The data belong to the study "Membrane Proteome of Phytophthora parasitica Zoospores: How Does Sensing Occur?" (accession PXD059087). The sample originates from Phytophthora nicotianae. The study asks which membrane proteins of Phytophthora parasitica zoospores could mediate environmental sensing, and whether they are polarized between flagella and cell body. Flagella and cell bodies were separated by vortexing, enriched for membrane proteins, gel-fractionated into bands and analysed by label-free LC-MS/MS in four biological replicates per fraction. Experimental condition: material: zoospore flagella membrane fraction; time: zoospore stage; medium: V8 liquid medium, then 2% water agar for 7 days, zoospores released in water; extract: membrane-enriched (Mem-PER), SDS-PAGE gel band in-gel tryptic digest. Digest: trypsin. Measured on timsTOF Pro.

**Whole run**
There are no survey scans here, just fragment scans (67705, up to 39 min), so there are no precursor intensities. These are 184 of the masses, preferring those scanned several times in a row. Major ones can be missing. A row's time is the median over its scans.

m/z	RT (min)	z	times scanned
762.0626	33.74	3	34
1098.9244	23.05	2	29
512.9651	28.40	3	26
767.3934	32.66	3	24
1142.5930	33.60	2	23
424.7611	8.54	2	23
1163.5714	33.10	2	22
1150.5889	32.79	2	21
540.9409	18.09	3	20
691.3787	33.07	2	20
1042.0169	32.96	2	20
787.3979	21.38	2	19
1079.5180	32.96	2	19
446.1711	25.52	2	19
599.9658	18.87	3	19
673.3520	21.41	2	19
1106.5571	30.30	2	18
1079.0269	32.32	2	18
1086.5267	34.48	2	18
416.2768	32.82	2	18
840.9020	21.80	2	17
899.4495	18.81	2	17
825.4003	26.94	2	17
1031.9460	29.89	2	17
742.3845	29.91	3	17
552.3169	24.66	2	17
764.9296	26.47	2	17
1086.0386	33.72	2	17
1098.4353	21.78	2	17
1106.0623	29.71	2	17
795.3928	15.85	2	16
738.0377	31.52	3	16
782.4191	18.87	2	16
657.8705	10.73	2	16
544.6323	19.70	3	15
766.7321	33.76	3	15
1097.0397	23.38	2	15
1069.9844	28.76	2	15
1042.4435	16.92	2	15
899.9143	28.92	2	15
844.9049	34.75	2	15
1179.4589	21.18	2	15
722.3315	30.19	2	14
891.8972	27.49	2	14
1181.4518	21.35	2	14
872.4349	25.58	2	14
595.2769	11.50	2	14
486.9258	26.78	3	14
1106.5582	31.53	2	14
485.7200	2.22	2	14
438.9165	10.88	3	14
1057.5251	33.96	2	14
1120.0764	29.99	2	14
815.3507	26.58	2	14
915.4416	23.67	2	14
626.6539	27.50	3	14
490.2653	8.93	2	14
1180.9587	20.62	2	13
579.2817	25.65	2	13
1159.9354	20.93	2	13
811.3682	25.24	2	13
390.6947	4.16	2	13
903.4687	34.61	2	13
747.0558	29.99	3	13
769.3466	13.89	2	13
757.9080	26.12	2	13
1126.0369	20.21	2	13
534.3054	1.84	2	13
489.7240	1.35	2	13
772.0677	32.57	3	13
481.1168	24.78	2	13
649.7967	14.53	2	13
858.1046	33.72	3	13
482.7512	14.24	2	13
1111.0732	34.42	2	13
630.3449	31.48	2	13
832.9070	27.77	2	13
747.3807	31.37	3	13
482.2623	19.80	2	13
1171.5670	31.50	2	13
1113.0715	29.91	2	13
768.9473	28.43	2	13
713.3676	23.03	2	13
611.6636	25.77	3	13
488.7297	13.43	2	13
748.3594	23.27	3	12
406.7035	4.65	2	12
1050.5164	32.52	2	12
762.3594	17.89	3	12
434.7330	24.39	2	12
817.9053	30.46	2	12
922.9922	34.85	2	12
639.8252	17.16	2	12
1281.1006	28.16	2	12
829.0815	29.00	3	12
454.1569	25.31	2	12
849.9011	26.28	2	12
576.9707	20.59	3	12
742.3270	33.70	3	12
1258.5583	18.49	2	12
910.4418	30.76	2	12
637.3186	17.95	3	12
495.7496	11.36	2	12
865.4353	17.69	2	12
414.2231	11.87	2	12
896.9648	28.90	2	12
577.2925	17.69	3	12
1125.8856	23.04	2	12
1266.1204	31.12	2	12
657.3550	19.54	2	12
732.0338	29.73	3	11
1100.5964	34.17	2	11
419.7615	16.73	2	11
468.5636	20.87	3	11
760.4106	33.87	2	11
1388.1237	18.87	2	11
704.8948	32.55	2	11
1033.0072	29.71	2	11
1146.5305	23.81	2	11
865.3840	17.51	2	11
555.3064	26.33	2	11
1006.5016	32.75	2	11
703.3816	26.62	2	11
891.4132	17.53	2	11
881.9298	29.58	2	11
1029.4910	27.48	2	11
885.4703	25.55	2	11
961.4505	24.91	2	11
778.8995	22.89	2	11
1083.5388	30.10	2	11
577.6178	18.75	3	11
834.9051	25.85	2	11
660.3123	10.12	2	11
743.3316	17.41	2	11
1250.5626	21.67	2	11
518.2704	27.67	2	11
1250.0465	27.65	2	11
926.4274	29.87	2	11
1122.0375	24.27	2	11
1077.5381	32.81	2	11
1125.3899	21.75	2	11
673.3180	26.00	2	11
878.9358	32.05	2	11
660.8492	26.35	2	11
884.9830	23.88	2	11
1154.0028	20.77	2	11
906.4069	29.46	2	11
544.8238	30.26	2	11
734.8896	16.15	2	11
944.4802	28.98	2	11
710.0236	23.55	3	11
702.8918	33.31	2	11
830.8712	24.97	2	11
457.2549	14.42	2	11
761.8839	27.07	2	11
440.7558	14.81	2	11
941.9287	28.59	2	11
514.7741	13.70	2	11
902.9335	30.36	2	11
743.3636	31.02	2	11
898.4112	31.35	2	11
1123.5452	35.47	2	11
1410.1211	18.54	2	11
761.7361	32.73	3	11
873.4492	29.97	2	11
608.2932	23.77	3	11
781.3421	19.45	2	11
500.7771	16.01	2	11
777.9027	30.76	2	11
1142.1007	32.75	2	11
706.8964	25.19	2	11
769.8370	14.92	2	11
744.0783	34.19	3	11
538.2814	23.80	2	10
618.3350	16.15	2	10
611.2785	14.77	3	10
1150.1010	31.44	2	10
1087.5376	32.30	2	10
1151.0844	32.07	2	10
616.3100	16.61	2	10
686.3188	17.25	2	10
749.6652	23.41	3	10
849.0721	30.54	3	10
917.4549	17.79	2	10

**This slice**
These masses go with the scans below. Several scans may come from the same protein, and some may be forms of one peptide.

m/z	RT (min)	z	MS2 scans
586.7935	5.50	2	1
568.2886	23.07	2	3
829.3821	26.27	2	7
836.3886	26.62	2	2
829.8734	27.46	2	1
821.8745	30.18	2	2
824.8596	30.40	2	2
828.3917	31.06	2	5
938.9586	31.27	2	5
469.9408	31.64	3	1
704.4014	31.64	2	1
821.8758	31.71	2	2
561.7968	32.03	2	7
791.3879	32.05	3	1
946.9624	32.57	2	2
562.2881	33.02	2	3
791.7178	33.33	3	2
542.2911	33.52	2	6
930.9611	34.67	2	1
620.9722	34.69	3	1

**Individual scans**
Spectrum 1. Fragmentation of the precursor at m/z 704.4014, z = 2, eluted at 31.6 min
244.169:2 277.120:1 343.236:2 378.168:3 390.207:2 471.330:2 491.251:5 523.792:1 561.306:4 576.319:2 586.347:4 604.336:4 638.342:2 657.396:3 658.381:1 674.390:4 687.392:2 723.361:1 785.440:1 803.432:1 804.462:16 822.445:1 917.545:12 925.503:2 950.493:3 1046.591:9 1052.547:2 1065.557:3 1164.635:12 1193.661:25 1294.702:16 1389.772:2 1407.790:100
Putative IDs:
1. ITFELFADKVPK (high)
Assignments: 244.169 -> y(2); 277.120 -> int FE; 343.236 -> y(3); 378.168 -> int TFE; 471.330 -> y(4); 491.251 -> b(4); 523.792 -> y(9)²⁺; 586.347 -> y(5); 604.336 -> b(5); 657.396 -> y(6); 804.462 -> y(7); 822.445 -> b(7); 917.545 -> y(8); 1046.591 -> y(9); 1065.557 -> b(9); 1164.635 -> b(10); 1193.661 -> y(10); 1294.702 -> y(11); 1407.790 -> parent

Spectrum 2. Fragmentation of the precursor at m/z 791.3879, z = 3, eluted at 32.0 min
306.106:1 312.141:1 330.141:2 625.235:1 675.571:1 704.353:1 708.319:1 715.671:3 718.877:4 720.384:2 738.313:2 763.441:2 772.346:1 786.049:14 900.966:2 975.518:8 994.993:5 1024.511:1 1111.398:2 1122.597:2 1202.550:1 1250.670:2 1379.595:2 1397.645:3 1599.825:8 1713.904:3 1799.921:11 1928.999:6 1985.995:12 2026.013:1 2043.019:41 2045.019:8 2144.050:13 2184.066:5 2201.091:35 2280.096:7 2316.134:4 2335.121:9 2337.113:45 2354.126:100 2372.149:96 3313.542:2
Putative IDs:
1. GNGTGGESIYGEKFPDENFLLK (high)
Assignments: 330.141 -> b(4); 718.877 -> y(12)²⁺; 763.441 -> y(6); 975.518 -> y(8); 1122.597 -> y(9); 1250.670 -> y(10); 1397.645 -> b(14); 1599.825 -> y(13); 1799.921 -> y(15); 1928.999 -> y(16); 1985.995 -> y(17); 2026.013 -> y(18)-NH3; 2043.019 -> y(18); 2144.050 -> y(19); 2184.066 -> y(20)-NH3; 2201.091 -> y(20); 2372.149 -> parent

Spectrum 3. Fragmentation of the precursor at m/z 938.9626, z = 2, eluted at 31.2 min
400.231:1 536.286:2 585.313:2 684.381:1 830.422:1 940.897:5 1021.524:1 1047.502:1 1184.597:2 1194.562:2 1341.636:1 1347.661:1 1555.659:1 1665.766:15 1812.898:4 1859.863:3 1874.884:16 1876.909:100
Putative IDs:
1. PNPQVFFDM(ox)TVGGAPAGR (fairly high)
Assignments: 400.231 -> y(4); 536.286 -> b(5); 585.313 -> y(7); 684.381 -> y(8); 830.422 -> b(7); 1047.502 -> y(11); 1194.562 -> y(12); 1341.636 -> y(13); 1876.909 -> parent

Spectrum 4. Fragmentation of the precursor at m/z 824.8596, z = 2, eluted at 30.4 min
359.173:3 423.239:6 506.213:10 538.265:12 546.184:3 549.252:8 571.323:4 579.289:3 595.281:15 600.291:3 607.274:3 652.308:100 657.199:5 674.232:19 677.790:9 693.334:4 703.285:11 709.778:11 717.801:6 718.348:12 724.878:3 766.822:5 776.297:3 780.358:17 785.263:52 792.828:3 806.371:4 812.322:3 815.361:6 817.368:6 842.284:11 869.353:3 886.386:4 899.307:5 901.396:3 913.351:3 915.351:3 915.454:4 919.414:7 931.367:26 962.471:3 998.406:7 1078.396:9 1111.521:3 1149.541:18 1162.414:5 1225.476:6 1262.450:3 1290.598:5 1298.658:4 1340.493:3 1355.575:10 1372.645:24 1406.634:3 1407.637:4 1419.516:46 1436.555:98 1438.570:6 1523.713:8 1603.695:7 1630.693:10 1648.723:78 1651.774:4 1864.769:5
Putative IDs:
1. VIPNFM(ox)C(triox)QGGDFTR (fairly high)
Assignments: 359.173 -> int PNF; 423.239 -> y(3); 538.265 -> y(4); 571.323 -> b(5); 595.281 -> y(5); 652.308 -> y(6); 657.199 -> int PNFM(ox)C(triox); 709.778 -> y(12)-H2O²⁺; 718.348 -> b(6); 766.822 -> y(13)-NH3²⁺; 780.358 -> y(7); 785.263 -> int PNFM(ox)C(triox)Q; 869.353 -> b(7); 913.351 -> y(8)-H2O; 931.367 -> y(8); 1078.396 -> y(9); 1225.476 -> y(10); 1419.516 -> y(12)-NH3; 1436.555 -> y(12)

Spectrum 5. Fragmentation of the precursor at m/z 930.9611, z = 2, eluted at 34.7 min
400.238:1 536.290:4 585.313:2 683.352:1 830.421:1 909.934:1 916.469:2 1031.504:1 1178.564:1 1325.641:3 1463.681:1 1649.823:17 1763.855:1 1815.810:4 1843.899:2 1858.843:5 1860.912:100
Relative to scan 3, this peptide measures about 16.00 Da lighter. Recurring here: scan 3's b(5), b(7), y(4) and y(7). Shifted by that mass: scan 3's y(11) to 1031.504, y(12) to 1178.564, y(13) to 1325.641.
Putative IDs:
1. PNPQVFFDMTVGGAPAGR (fairly high)
Assignments: 400.238 -> y(4); 536.290 -> b(5); 585.313 -> y(7); 683.352 -> b(6); 830.421 -> b(7); 916.469 -> y(10); 1031.504 -> y(11); 1178.564 -> y(12); 1325.641 -> y(13); 1649.823 -> y(16); 1763.855 -> y(17); 1860.912 -> parent

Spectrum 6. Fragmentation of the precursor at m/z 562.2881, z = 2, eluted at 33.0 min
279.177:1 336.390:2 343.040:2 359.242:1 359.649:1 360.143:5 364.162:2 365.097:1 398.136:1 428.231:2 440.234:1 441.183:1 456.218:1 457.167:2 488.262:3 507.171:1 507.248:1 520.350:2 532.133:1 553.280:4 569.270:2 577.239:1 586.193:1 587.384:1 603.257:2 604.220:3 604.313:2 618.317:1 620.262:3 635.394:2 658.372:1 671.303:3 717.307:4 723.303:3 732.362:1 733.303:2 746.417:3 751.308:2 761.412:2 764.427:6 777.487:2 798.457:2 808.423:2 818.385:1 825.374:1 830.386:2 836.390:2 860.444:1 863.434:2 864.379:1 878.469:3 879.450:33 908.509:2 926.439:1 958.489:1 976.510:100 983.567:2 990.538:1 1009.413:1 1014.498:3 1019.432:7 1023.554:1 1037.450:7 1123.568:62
Putative IDs:
1. FPDEN(deam)FLLK (fairly high)
Assignments: 440.234 -> y(7)²⁺; 520.350 -> y(4); 553.280 -> parent-H2O²⁺; 604.220 -> b(5); 723.303 -> a(6); 733.303 -> b(6)-H2O; 746.417 -> y(6)-H2O; 751.308 -> b(6); 764.427 -> y(6); 836.390 -> a(7); 864.379 -> b(7); 879.450 -> y(7); 958.489 -> y(8)-H2O; 976.510 -> y(8); 1123.568 -> parent

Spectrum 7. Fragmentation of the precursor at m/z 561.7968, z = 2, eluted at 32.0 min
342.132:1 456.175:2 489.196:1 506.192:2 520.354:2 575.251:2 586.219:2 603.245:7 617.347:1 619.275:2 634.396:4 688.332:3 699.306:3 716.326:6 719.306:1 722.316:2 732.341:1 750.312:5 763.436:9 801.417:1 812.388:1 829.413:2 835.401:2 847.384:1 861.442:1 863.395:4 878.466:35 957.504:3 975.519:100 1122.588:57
Against scan 6, this peptide measures about 0.98 Da lighter. The peaks in common include that scan's y(4). Moved by the same mass: scan 6's b(5) to 603.245, b(6) to 750.312, b(7) to 863.395, y(6) to 763.436, y(7) to 878.466.
Putative IDs:
1. FPDENFLLK (high)
Assignments: 342.132 -> int PDE; 456.175 -> int PDEN; 489.196 -> b(4); 506.192 -> int DENF; 520.354 -> y(4); 575.251 -> a(5); 586.219 -> b(5)-NH3; 603.245 -> b(5); 634.396 -> y(5); 716.326 -> int PDENFL; 722.316 -> a(6); 750.312 -> b(6); 763.436 -> y(6); 835.401 -> a(7); 861.442 -> y(7)-NH3; 863.395 -> b(7); 878.466 -> y(7); 957.504 -> y(8)-H2O; 975.519 -> y(8); 1122.588 -> parent

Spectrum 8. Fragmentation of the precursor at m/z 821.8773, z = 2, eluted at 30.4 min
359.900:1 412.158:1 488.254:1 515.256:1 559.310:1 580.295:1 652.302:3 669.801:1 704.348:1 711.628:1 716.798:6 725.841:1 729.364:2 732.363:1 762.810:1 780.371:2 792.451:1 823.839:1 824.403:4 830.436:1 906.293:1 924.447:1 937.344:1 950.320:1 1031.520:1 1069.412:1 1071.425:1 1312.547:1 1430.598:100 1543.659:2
Compared with scan 4, this peptide measures about 5.96 Da lighter. Shared peaks include that scan's y(6) and y(7). Moved by the same mass: that scan's y(12) to 1430.598.
Putative IDs:
1. VIPN(deam)FMC(cam)QGGDFTR (low)
Assignments: 652.302 -> y(6); 780.371 -> y(7); 1071.425 -> y(9); 1430.598 -> y(12); 1543.659 -> y(13)

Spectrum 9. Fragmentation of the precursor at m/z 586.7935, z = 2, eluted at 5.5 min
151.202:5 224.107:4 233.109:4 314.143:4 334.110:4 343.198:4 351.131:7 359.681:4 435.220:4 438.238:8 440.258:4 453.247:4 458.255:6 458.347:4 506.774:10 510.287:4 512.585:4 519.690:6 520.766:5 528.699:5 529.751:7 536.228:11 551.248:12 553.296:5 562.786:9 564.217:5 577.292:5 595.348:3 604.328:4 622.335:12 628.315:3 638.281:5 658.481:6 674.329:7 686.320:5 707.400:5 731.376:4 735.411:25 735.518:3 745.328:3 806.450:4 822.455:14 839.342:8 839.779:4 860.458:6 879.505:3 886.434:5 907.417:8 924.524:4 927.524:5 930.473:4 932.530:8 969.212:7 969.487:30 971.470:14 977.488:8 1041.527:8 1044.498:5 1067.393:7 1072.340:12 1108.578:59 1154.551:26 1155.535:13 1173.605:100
Putative IDs:
1. HKGEGILSM(ox)AN (high)
Assignments: 334.110 -> y(3)-NH3; 351.131 -> y(3); 520.766 -> b(10)²⁺; 551.248 -> y(5); 604.328 -> b(6)-H2O; 622.335 -> b(6); 735.411 -> b(7); 822.455 -> b(8); 907.417 -> y(9); 969.487 -> b(9)

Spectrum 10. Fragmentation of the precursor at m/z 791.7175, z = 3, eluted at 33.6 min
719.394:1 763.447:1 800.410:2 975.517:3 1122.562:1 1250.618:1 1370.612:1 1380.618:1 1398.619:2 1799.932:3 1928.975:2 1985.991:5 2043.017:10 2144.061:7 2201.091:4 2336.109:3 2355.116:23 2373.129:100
Relative to scan 2, the neutral mass is about 0.99 Da heavier. Recurring here: scan 2's y(6), y(8), y(15), y(16), y(17), y(18), y(19) and y(20). Shifted by that mass: scan 2's b(14) to 1398.619.
Putative IDs:
1. GN(deam)GTGGESIYGEKFPDENFLLK (fairly high)
Assignments: 763.447 -> y(6); 800.410 -> y(13)²⁺; 975.517 -> y(8); 1380.618 -> b(14)-H2O; 1398.619 -> b(14); 1799.932 -> y(15); 1928.975 -> y(16); 1985.991 -> y(17); 2043.017 -> y(18); 2144.061 -> y(19); 2201.091 -> y(20); 2373.129 -> parent

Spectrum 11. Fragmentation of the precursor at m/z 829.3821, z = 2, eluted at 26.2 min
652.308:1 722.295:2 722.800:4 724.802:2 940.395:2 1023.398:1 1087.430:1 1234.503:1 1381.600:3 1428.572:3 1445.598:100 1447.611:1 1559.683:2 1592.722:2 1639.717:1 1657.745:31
Relative to scan 4, the neutral mass is about 9.05 Da heavier. Recurring here: scan 4's y(6). Moved by the same mass: that scan's y(8) to 940.395, y(9) to 1087.430, y(10) to 1234.503, y(12) to 1445.598.
Putative IDs:
1. VIPNFM(ox)C(cam)QGGDFTR (fairly high)
Assignments: 652.308 -> y(6); 940.395 -> y(8); 1087.430 -> y(9); 1234.503 -> y(10); 1381.600 -> y(12)-CH4SO; 1428.572 -> y(12)-NH3; 1445.598 -> y(12); 1657.745 -> parent

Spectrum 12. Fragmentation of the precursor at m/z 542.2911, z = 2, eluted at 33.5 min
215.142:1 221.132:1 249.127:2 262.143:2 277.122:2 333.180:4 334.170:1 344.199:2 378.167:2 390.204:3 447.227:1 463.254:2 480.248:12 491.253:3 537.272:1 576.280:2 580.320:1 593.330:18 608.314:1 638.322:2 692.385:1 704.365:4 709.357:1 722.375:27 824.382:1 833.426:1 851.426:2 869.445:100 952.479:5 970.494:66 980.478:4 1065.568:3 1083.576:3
Against scan 1, this peptide measures about 324.22 Da lighter. The peaks in common include scan 1's b(4). Shifted by that mass: that scan's y(6) to 333.180 (y(3) here), y(7) to 480.248 (y(4) here), y(8) to 593.330 (y(5) here), y(9) to 722.375 (y(6) here), y(10) to 869.445 (y(7) here).
Putative IDs:
1. ITFELFADK (high)
Assignments: 215.142 -> b(2); 221.132 -> int TF-CO; 249.127 -> int TF; 262.143 -> y(2); 277.122 -> int FE; 333.180 -> y(3); 344.199 -> b(3)-H2O; 378.167 -> int TFE; 390.204 -> int FEL; 447.227 -> int LFAD; 480.248 -> y(4); 491.253 -> b(4); 537.272 -> int FELF; 593.330 -> y(5); 704.365 -> y(6)-H2O; 722.375 -> y(6); 851.426 -> y(7)-H2O; 869.445 -> y(7); 952.479 -> y(8)-H2O; 970.494 -> y(8); 1083.576 -> parent

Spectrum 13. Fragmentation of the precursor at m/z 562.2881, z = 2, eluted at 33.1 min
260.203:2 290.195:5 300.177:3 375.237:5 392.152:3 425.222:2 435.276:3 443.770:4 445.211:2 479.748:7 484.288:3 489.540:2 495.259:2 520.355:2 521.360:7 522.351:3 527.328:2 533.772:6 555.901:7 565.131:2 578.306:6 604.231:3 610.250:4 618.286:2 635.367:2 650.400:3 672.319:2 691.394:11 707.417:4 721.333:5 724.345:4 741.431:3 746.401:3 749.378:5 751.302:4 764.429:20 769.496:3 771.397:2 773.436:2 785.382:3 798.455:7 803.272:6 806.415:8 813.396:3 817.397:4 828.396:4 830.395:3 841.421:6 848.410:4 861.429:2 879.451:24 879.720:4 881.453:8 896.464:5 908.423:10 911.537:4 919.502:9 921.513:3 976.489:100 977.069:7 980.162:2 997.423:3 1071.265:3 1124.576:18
Same precursor as scan 6 and at about the same time. Shared peaks include scan 6's b(5), b(6), y(4), y(6), y(7) and y(8).
Putative IDs:
1. FPDEN(deam)FLLK (high)
Assignments: 260.203 -> y(2); 392.152 -> int EN(deam)F; 479.748 -> y(8)-H2O²⁺; 520.355 -> y(4); 604.231 -> b(5); 746.401 -> y(6)-H2O; 751.302 -> b(6); 764.429 -> y(6); 861.429 -> y(7)-H2O; 879.451 -> y(7); 976.489 -> y(8)

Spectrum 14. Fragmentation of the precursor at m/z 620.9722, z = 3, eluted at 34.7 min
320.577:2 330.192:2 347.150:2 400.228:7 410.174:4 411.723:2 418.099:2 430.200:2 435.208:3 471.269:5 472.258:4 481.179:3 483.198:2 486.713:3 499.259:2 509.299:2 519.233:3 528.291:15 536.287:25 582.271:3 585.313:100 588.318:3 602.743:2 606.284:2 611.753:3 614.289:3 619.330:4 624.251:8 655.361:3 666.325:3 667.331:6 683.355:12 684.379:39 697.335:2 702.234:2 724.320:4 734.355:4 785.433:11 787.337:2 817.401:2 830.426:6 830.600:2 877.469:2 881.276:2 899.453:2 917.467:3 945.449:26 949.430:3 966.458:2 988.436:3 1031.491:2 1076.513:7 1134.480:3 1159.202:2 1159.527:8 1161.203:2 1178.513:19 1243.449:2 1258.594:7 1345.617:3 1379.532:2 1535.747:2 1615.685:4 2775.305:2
Same neutral mass as scan 5, in a different charge state and at about the same time. Recurring here: scan 5's b(5), b(6), b(7), y(4), y(7) and y(11).
Putative IDs:
1. PNPQVFFDMTVGGAPAGR (high)
Assignments: 400.228 -> y(4); 410.174 -> int FFD; 471.269 -> y(5); 472.258 -> int PQVF; 528.291 -> y(6); 536.287 -> b(5); 585.313 -> y(7); 619.330 -> int PQVFF; 655.361 -> a(6); 666.325 -> b(6)-NH3; 683.355 -> b(6); 684.379 -> y(8); 734.355 -> int PQVFFD; 785.433 -> y(9); 830.426 -> b(7); 899.453 -> y(10)-NH3; 945.449 -> b(8); 1031.491 -> y(11); 1159.527 -> b(10)-H2O; 1258.594 -> b(11)-H2O; 1535.747 -> y(15)-NH3

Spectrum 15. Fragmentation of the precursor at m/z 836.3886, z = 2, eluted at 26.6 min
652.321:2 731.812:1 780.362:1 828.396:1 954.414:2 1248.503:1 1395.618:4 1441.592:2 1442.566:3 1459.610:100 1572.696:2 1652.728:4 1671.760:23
Putative IDs:
1. VIPNFM(ox)C(pam)QGGDFTR (low)
Assignments: 780.362 -> y(7); 954.414 -> y(8); 1248.503 -> y(10); 1395.618 -> y(12)-CH4SO; 1441.592 -> y(12)-H2O; 1442.566 -> y(12)-NH3; 1459.610 -> y(12); 1572.696 -> y(13); 1671.760 -> parent

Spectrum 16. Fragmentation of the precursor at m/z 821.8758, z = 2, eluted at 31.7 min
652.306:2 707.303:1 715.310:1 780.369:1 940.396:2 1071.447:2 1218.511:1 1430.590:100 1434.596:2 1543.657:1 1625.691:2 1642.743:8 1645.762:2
Against scan 11, the neutral mass is about 15.01 Da lighter. Shared peaks include scan 11's y(6) and y(8). Shifted by that mass: that scan's y(12) to 1430.590.
Putative IDs:
1. VIPN(deam)FMC(cam)QGGDFTR (fairly high)
Assignments: 652.306 -> y(6); 780.369 -> y(7); 940.396 -> y(8); 1071.447 -> y(9); 1218.511 -> y(10); 1430.590 -> y(12); 1543.657 -> y(13); 1642.743 -> parent

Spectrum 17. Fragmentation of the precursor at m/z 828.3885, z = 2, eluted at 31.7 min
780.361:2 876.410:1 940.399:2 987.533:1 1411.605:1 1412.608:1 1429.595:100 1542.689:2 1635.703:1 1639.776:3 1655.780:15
Putative IDs:
1. IIPNFMC(cam)QGGDFTR (fairly high)
Assignments: 780.361 -> y(7); 876.410 -> b(7); 940.399 -> y(8); 1411.605 -> y(12)-H2O; 1412.608 -> y(12)-H2O M+1; 1429.595 -> y(12); 1542.689 -> y(13)

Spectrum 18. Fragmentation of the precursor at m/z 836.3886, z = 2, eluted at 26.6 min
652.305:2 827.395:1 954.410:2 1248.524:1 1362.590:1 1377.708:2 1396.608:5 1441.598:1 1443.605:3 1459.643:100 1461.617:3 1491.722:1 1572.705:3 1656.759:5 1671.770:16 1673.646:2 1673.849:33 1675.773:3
Putative IDs:
1. VIPNFM(ox)C(pam)QGGDFTR (low)
Assignments: 652.305 -> y(6); 827.395 -> parent-H2O²⁺; 954.410 -> y(8); 1248.524 -> y(10); 1396.608 -> b(12); 1441.598 -> y(12)-H2O; 1572.705 -> y(13); 1671.770 -> parent

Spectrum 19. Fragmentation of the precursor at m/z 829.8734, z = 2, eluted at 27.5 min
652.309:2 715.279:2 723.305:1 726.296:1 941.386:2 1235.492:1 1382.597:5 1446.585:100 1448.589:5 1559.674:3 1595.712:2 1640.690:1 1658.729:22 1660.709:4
Relative to scan 11, the neutral mass is about 0.98 Da heavier. The peaks in common include scan 11's y(6). Moved by the same mass: that scan's y(8) to 941.386, y(10) to 1235.492, y(12) to 1446.585.
Putative IDs:
1. VIPNFM(ox)C(cam)Q(deam)GGDFTR (fairly high)
Assignments: 652.309 -> y(6); 715.279 -> y(12)-NH3²⁺; 941.386 -> y(8); 1235.492 -> y(10); 1382.597 -> y(12)-CH4SO; 1446.585 -> y(12); 1559.674 -> y(13)

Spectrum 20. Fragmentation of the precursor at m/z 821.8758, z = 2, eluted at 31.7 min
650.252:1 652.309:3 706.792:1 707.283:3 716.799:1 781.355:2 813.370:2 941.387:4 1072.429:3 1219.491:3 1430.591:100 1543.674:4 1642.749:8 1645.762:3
The same precursor as scan 16 and at about the same time. A modification may sit on another residue here, which would move the fragments between the two sites. The peaks in common include scan 16's y(6), y(12) and y(13).
Putative IDs:
1. VIPNFMC(cam)Q(deam)GGDFTR (high)
Assignments: 652.309 -> y(6); 706.792 -> y(12)-H2O²⁺; 707.283 -> y(12)-NH3²⁺; 781.355 -> y(7); 813.370 -> parent-NH3²⁺; 941.387 -> y(8); 1072.429 -> y(9); 1219.491 -> y(10); 1430.591 -> y(12); 1543.674 -> y(13); 1642.749 -> parent

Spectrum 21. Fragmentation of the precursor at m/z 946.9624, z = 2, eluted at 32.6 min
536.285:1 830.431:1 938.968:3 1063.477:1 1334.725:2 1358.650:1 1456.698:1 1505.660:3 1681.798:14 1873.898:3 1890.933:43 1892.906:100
Putative IDs:
1. PNPQVFFDM(diox)TVGGAPAGR (very low)
Assignments: 536.285 -> b(5); 830.431 -> b(7); 1063.477 -> y(11); 1456.698 -> y(14); 1681.798 -> y(16); 1892.906 -> parent

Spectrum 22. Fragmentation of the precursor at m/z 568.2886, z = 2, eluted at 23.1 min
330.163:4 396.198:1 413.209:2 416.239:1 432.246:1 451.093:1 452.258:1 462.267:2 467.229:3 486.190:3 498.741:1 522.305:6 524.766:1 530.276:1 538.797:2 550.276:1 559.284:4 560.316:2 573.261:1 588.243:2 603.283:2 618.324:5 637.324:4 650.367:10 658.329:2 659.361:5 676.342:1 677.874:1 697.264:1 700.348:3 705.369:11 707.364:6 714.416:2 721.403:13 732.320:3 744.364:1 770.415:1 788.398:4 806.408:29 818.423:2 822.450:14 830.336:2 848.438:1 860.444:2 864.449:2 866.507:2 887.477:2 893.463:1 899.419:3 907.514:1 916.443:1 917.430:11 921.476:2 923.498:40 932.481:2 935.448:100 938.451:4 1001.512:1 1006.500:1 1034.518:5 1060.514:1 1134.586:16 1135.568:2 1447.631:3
Putative IDs:
1. TVETSWLDGK (high)
Assignments: 330.163 -> b(3); 413.209 -> b(4)-H2O; 432.246 -> y(4); 559.284 -> parent-H2O²⁺; 618.324 -> y(5); 705.369 -> y(6); 788.398 -> y(7)-H2O; 806.408 -> y(7); 917.430 -> y(8)-H2O; 935.448 -> y(8); 1034.518 -> y(9); 1135.568 -> parent

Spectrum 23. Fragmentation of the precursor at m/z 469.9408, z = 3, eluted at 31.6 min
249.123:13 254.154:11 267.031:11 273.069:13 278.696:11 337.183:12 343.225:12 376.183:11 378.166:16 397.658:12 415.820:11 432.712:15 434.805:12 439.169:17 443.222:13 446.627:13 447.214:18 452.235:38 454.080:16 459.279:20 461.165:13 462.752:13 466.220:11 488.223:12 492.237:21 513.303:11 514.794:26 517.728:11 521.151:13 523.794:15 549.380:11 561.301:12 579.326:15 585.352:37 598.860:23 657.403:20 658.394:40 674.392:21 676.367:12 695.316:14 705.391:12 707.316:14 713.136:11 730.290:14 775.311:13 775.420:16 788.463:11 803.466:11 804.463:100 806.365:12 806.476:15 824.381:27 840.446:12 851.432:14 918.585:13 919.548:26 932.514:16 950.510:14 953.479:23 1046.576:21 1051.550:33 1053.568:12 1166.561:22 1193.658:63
The same neutral mass as scan 1, at another charge and at about the same time. The peaks in common include that scan's y(6), y(7), y(9), y(9)²⁺ and y(10).
Putative IDs:
1. ITFELFADKVPK (fairly high)
Assignments: 378.166 -> int TFE; 459.279 -> y(8)²⁺; 514.794 -> y(9)-H2O²⁺; 523.794 -> y(9)²⁺; 657.403 -> y(6); 804.463 -> y(7); 1046.576 -> y(9); 1193.658 -> y(10)

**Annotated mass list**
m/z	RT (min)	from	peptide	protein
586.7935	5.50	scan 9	HKGEGILSM(ox)AN	Molybdenum cofactor sulfurase (A0A0W8C5L5)
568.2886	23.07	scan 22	TVETSWLDGK	Molybdenum cofactor sulfurase (A0A0W8C5L5)
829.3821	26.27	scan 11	VIPNFM(ox)C(cam)QGGDFTR	Molybdenum cofactor sulfurase (A0A0W8C5L5)
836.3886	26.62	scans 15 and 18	VIPNFM(ox)C(pam)QGGDFTR (only a guess)	Molybdenum cofactor sulfurase (A0A0W8C5L5), if the peptide is right
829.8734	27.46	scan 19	VIPNFM(ox)C(cam)Q(deam)GGDFTR	Molybdenum cofactor sulfurase (A0A0W8C5L5)
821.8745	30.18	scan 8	VIPN(deam)FMC(cam)QGGDFTR (uncertain)	Molybdenum cofactor sulfurase (A0A0W8C5L5), if the peptide is right
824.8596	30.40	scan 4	VIPNFM(ox)C(triox)QGGDFTR	Molybdenum cofactor sulfurase (A0A0W8C5L5)
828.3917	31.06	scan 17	IIPNFMC(cam)QGGDFTR	a variant or close relative of Molybdenum cofactor sulfurase (A0A0W8C5L5)
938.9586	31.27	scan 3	PNPQVFFDM(ox)TVGGAPAGR	Molybdenum cofactor sulfurase (A0A0W8C5L5)
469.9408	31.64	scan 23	ITFELFADKVPK	Molybdenum cofactor sulfurase (A0A0W8C5L5)
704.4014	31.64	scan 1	ITFELFADKVPK	Molybdenum cofactor sulfurase (A0A0W8C5L5)
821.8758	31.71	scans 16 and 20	VIPNFMC(cam)Q(deam)GGDFTR	Molybdenum cofactor sulfurase (A0A0W8C5L5)
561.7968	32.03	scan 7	FPDENFLLK	Molybdenum cofactor sulfurase (A0A0W8C5L5)
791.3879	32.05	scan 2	GNGTGGESIYGEKFPDENFLLK	Molybdenum cofactor sulfurase (A0A0W8C5L5)
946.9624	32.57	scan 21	PNPQVFFDM(diox)TVGGAPAGR (only a guess)	Molybdenum cofactor sulfurase (A0A0W8C5L5), if the peptide is right
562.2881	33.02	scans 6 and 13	FPDEN(deam)FLLK	Molybdenum cofactor sulfurase (A0A0W8C5L5)
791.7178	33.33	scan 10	GN(deam)GTGGESIYGEKFPDENFLLK	Molybdenum cofactor sulfurase (A0A0W8C5L5)
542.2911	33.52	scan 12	ITFELFADK	Molybdenum cofactor sulfurase (A0A0W8C5L5)
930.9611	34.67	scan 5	PNPQVFFDMTVGGAPAGR	Molybdenum cofactor sulfurase (A0A0W8C5L5)
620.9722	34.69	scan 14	PNPQVFFDMTVGGAPAGR	Molybdenum cofactor sulfurase (A0A0W8C5L5)

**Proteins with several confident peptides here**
- Scans 1, 2, 3, 4, 5, 6, 7, 9, 10, 11, 12, 13, 14, 16, 17, 19, 20, 22 and 23: 9 peptides of Molybdenum cofactor sulfurase (AM587_10011408, A0A0W8C5L5) or of its close relatives. Scans 8, 15, 18 and 21 may belong here too.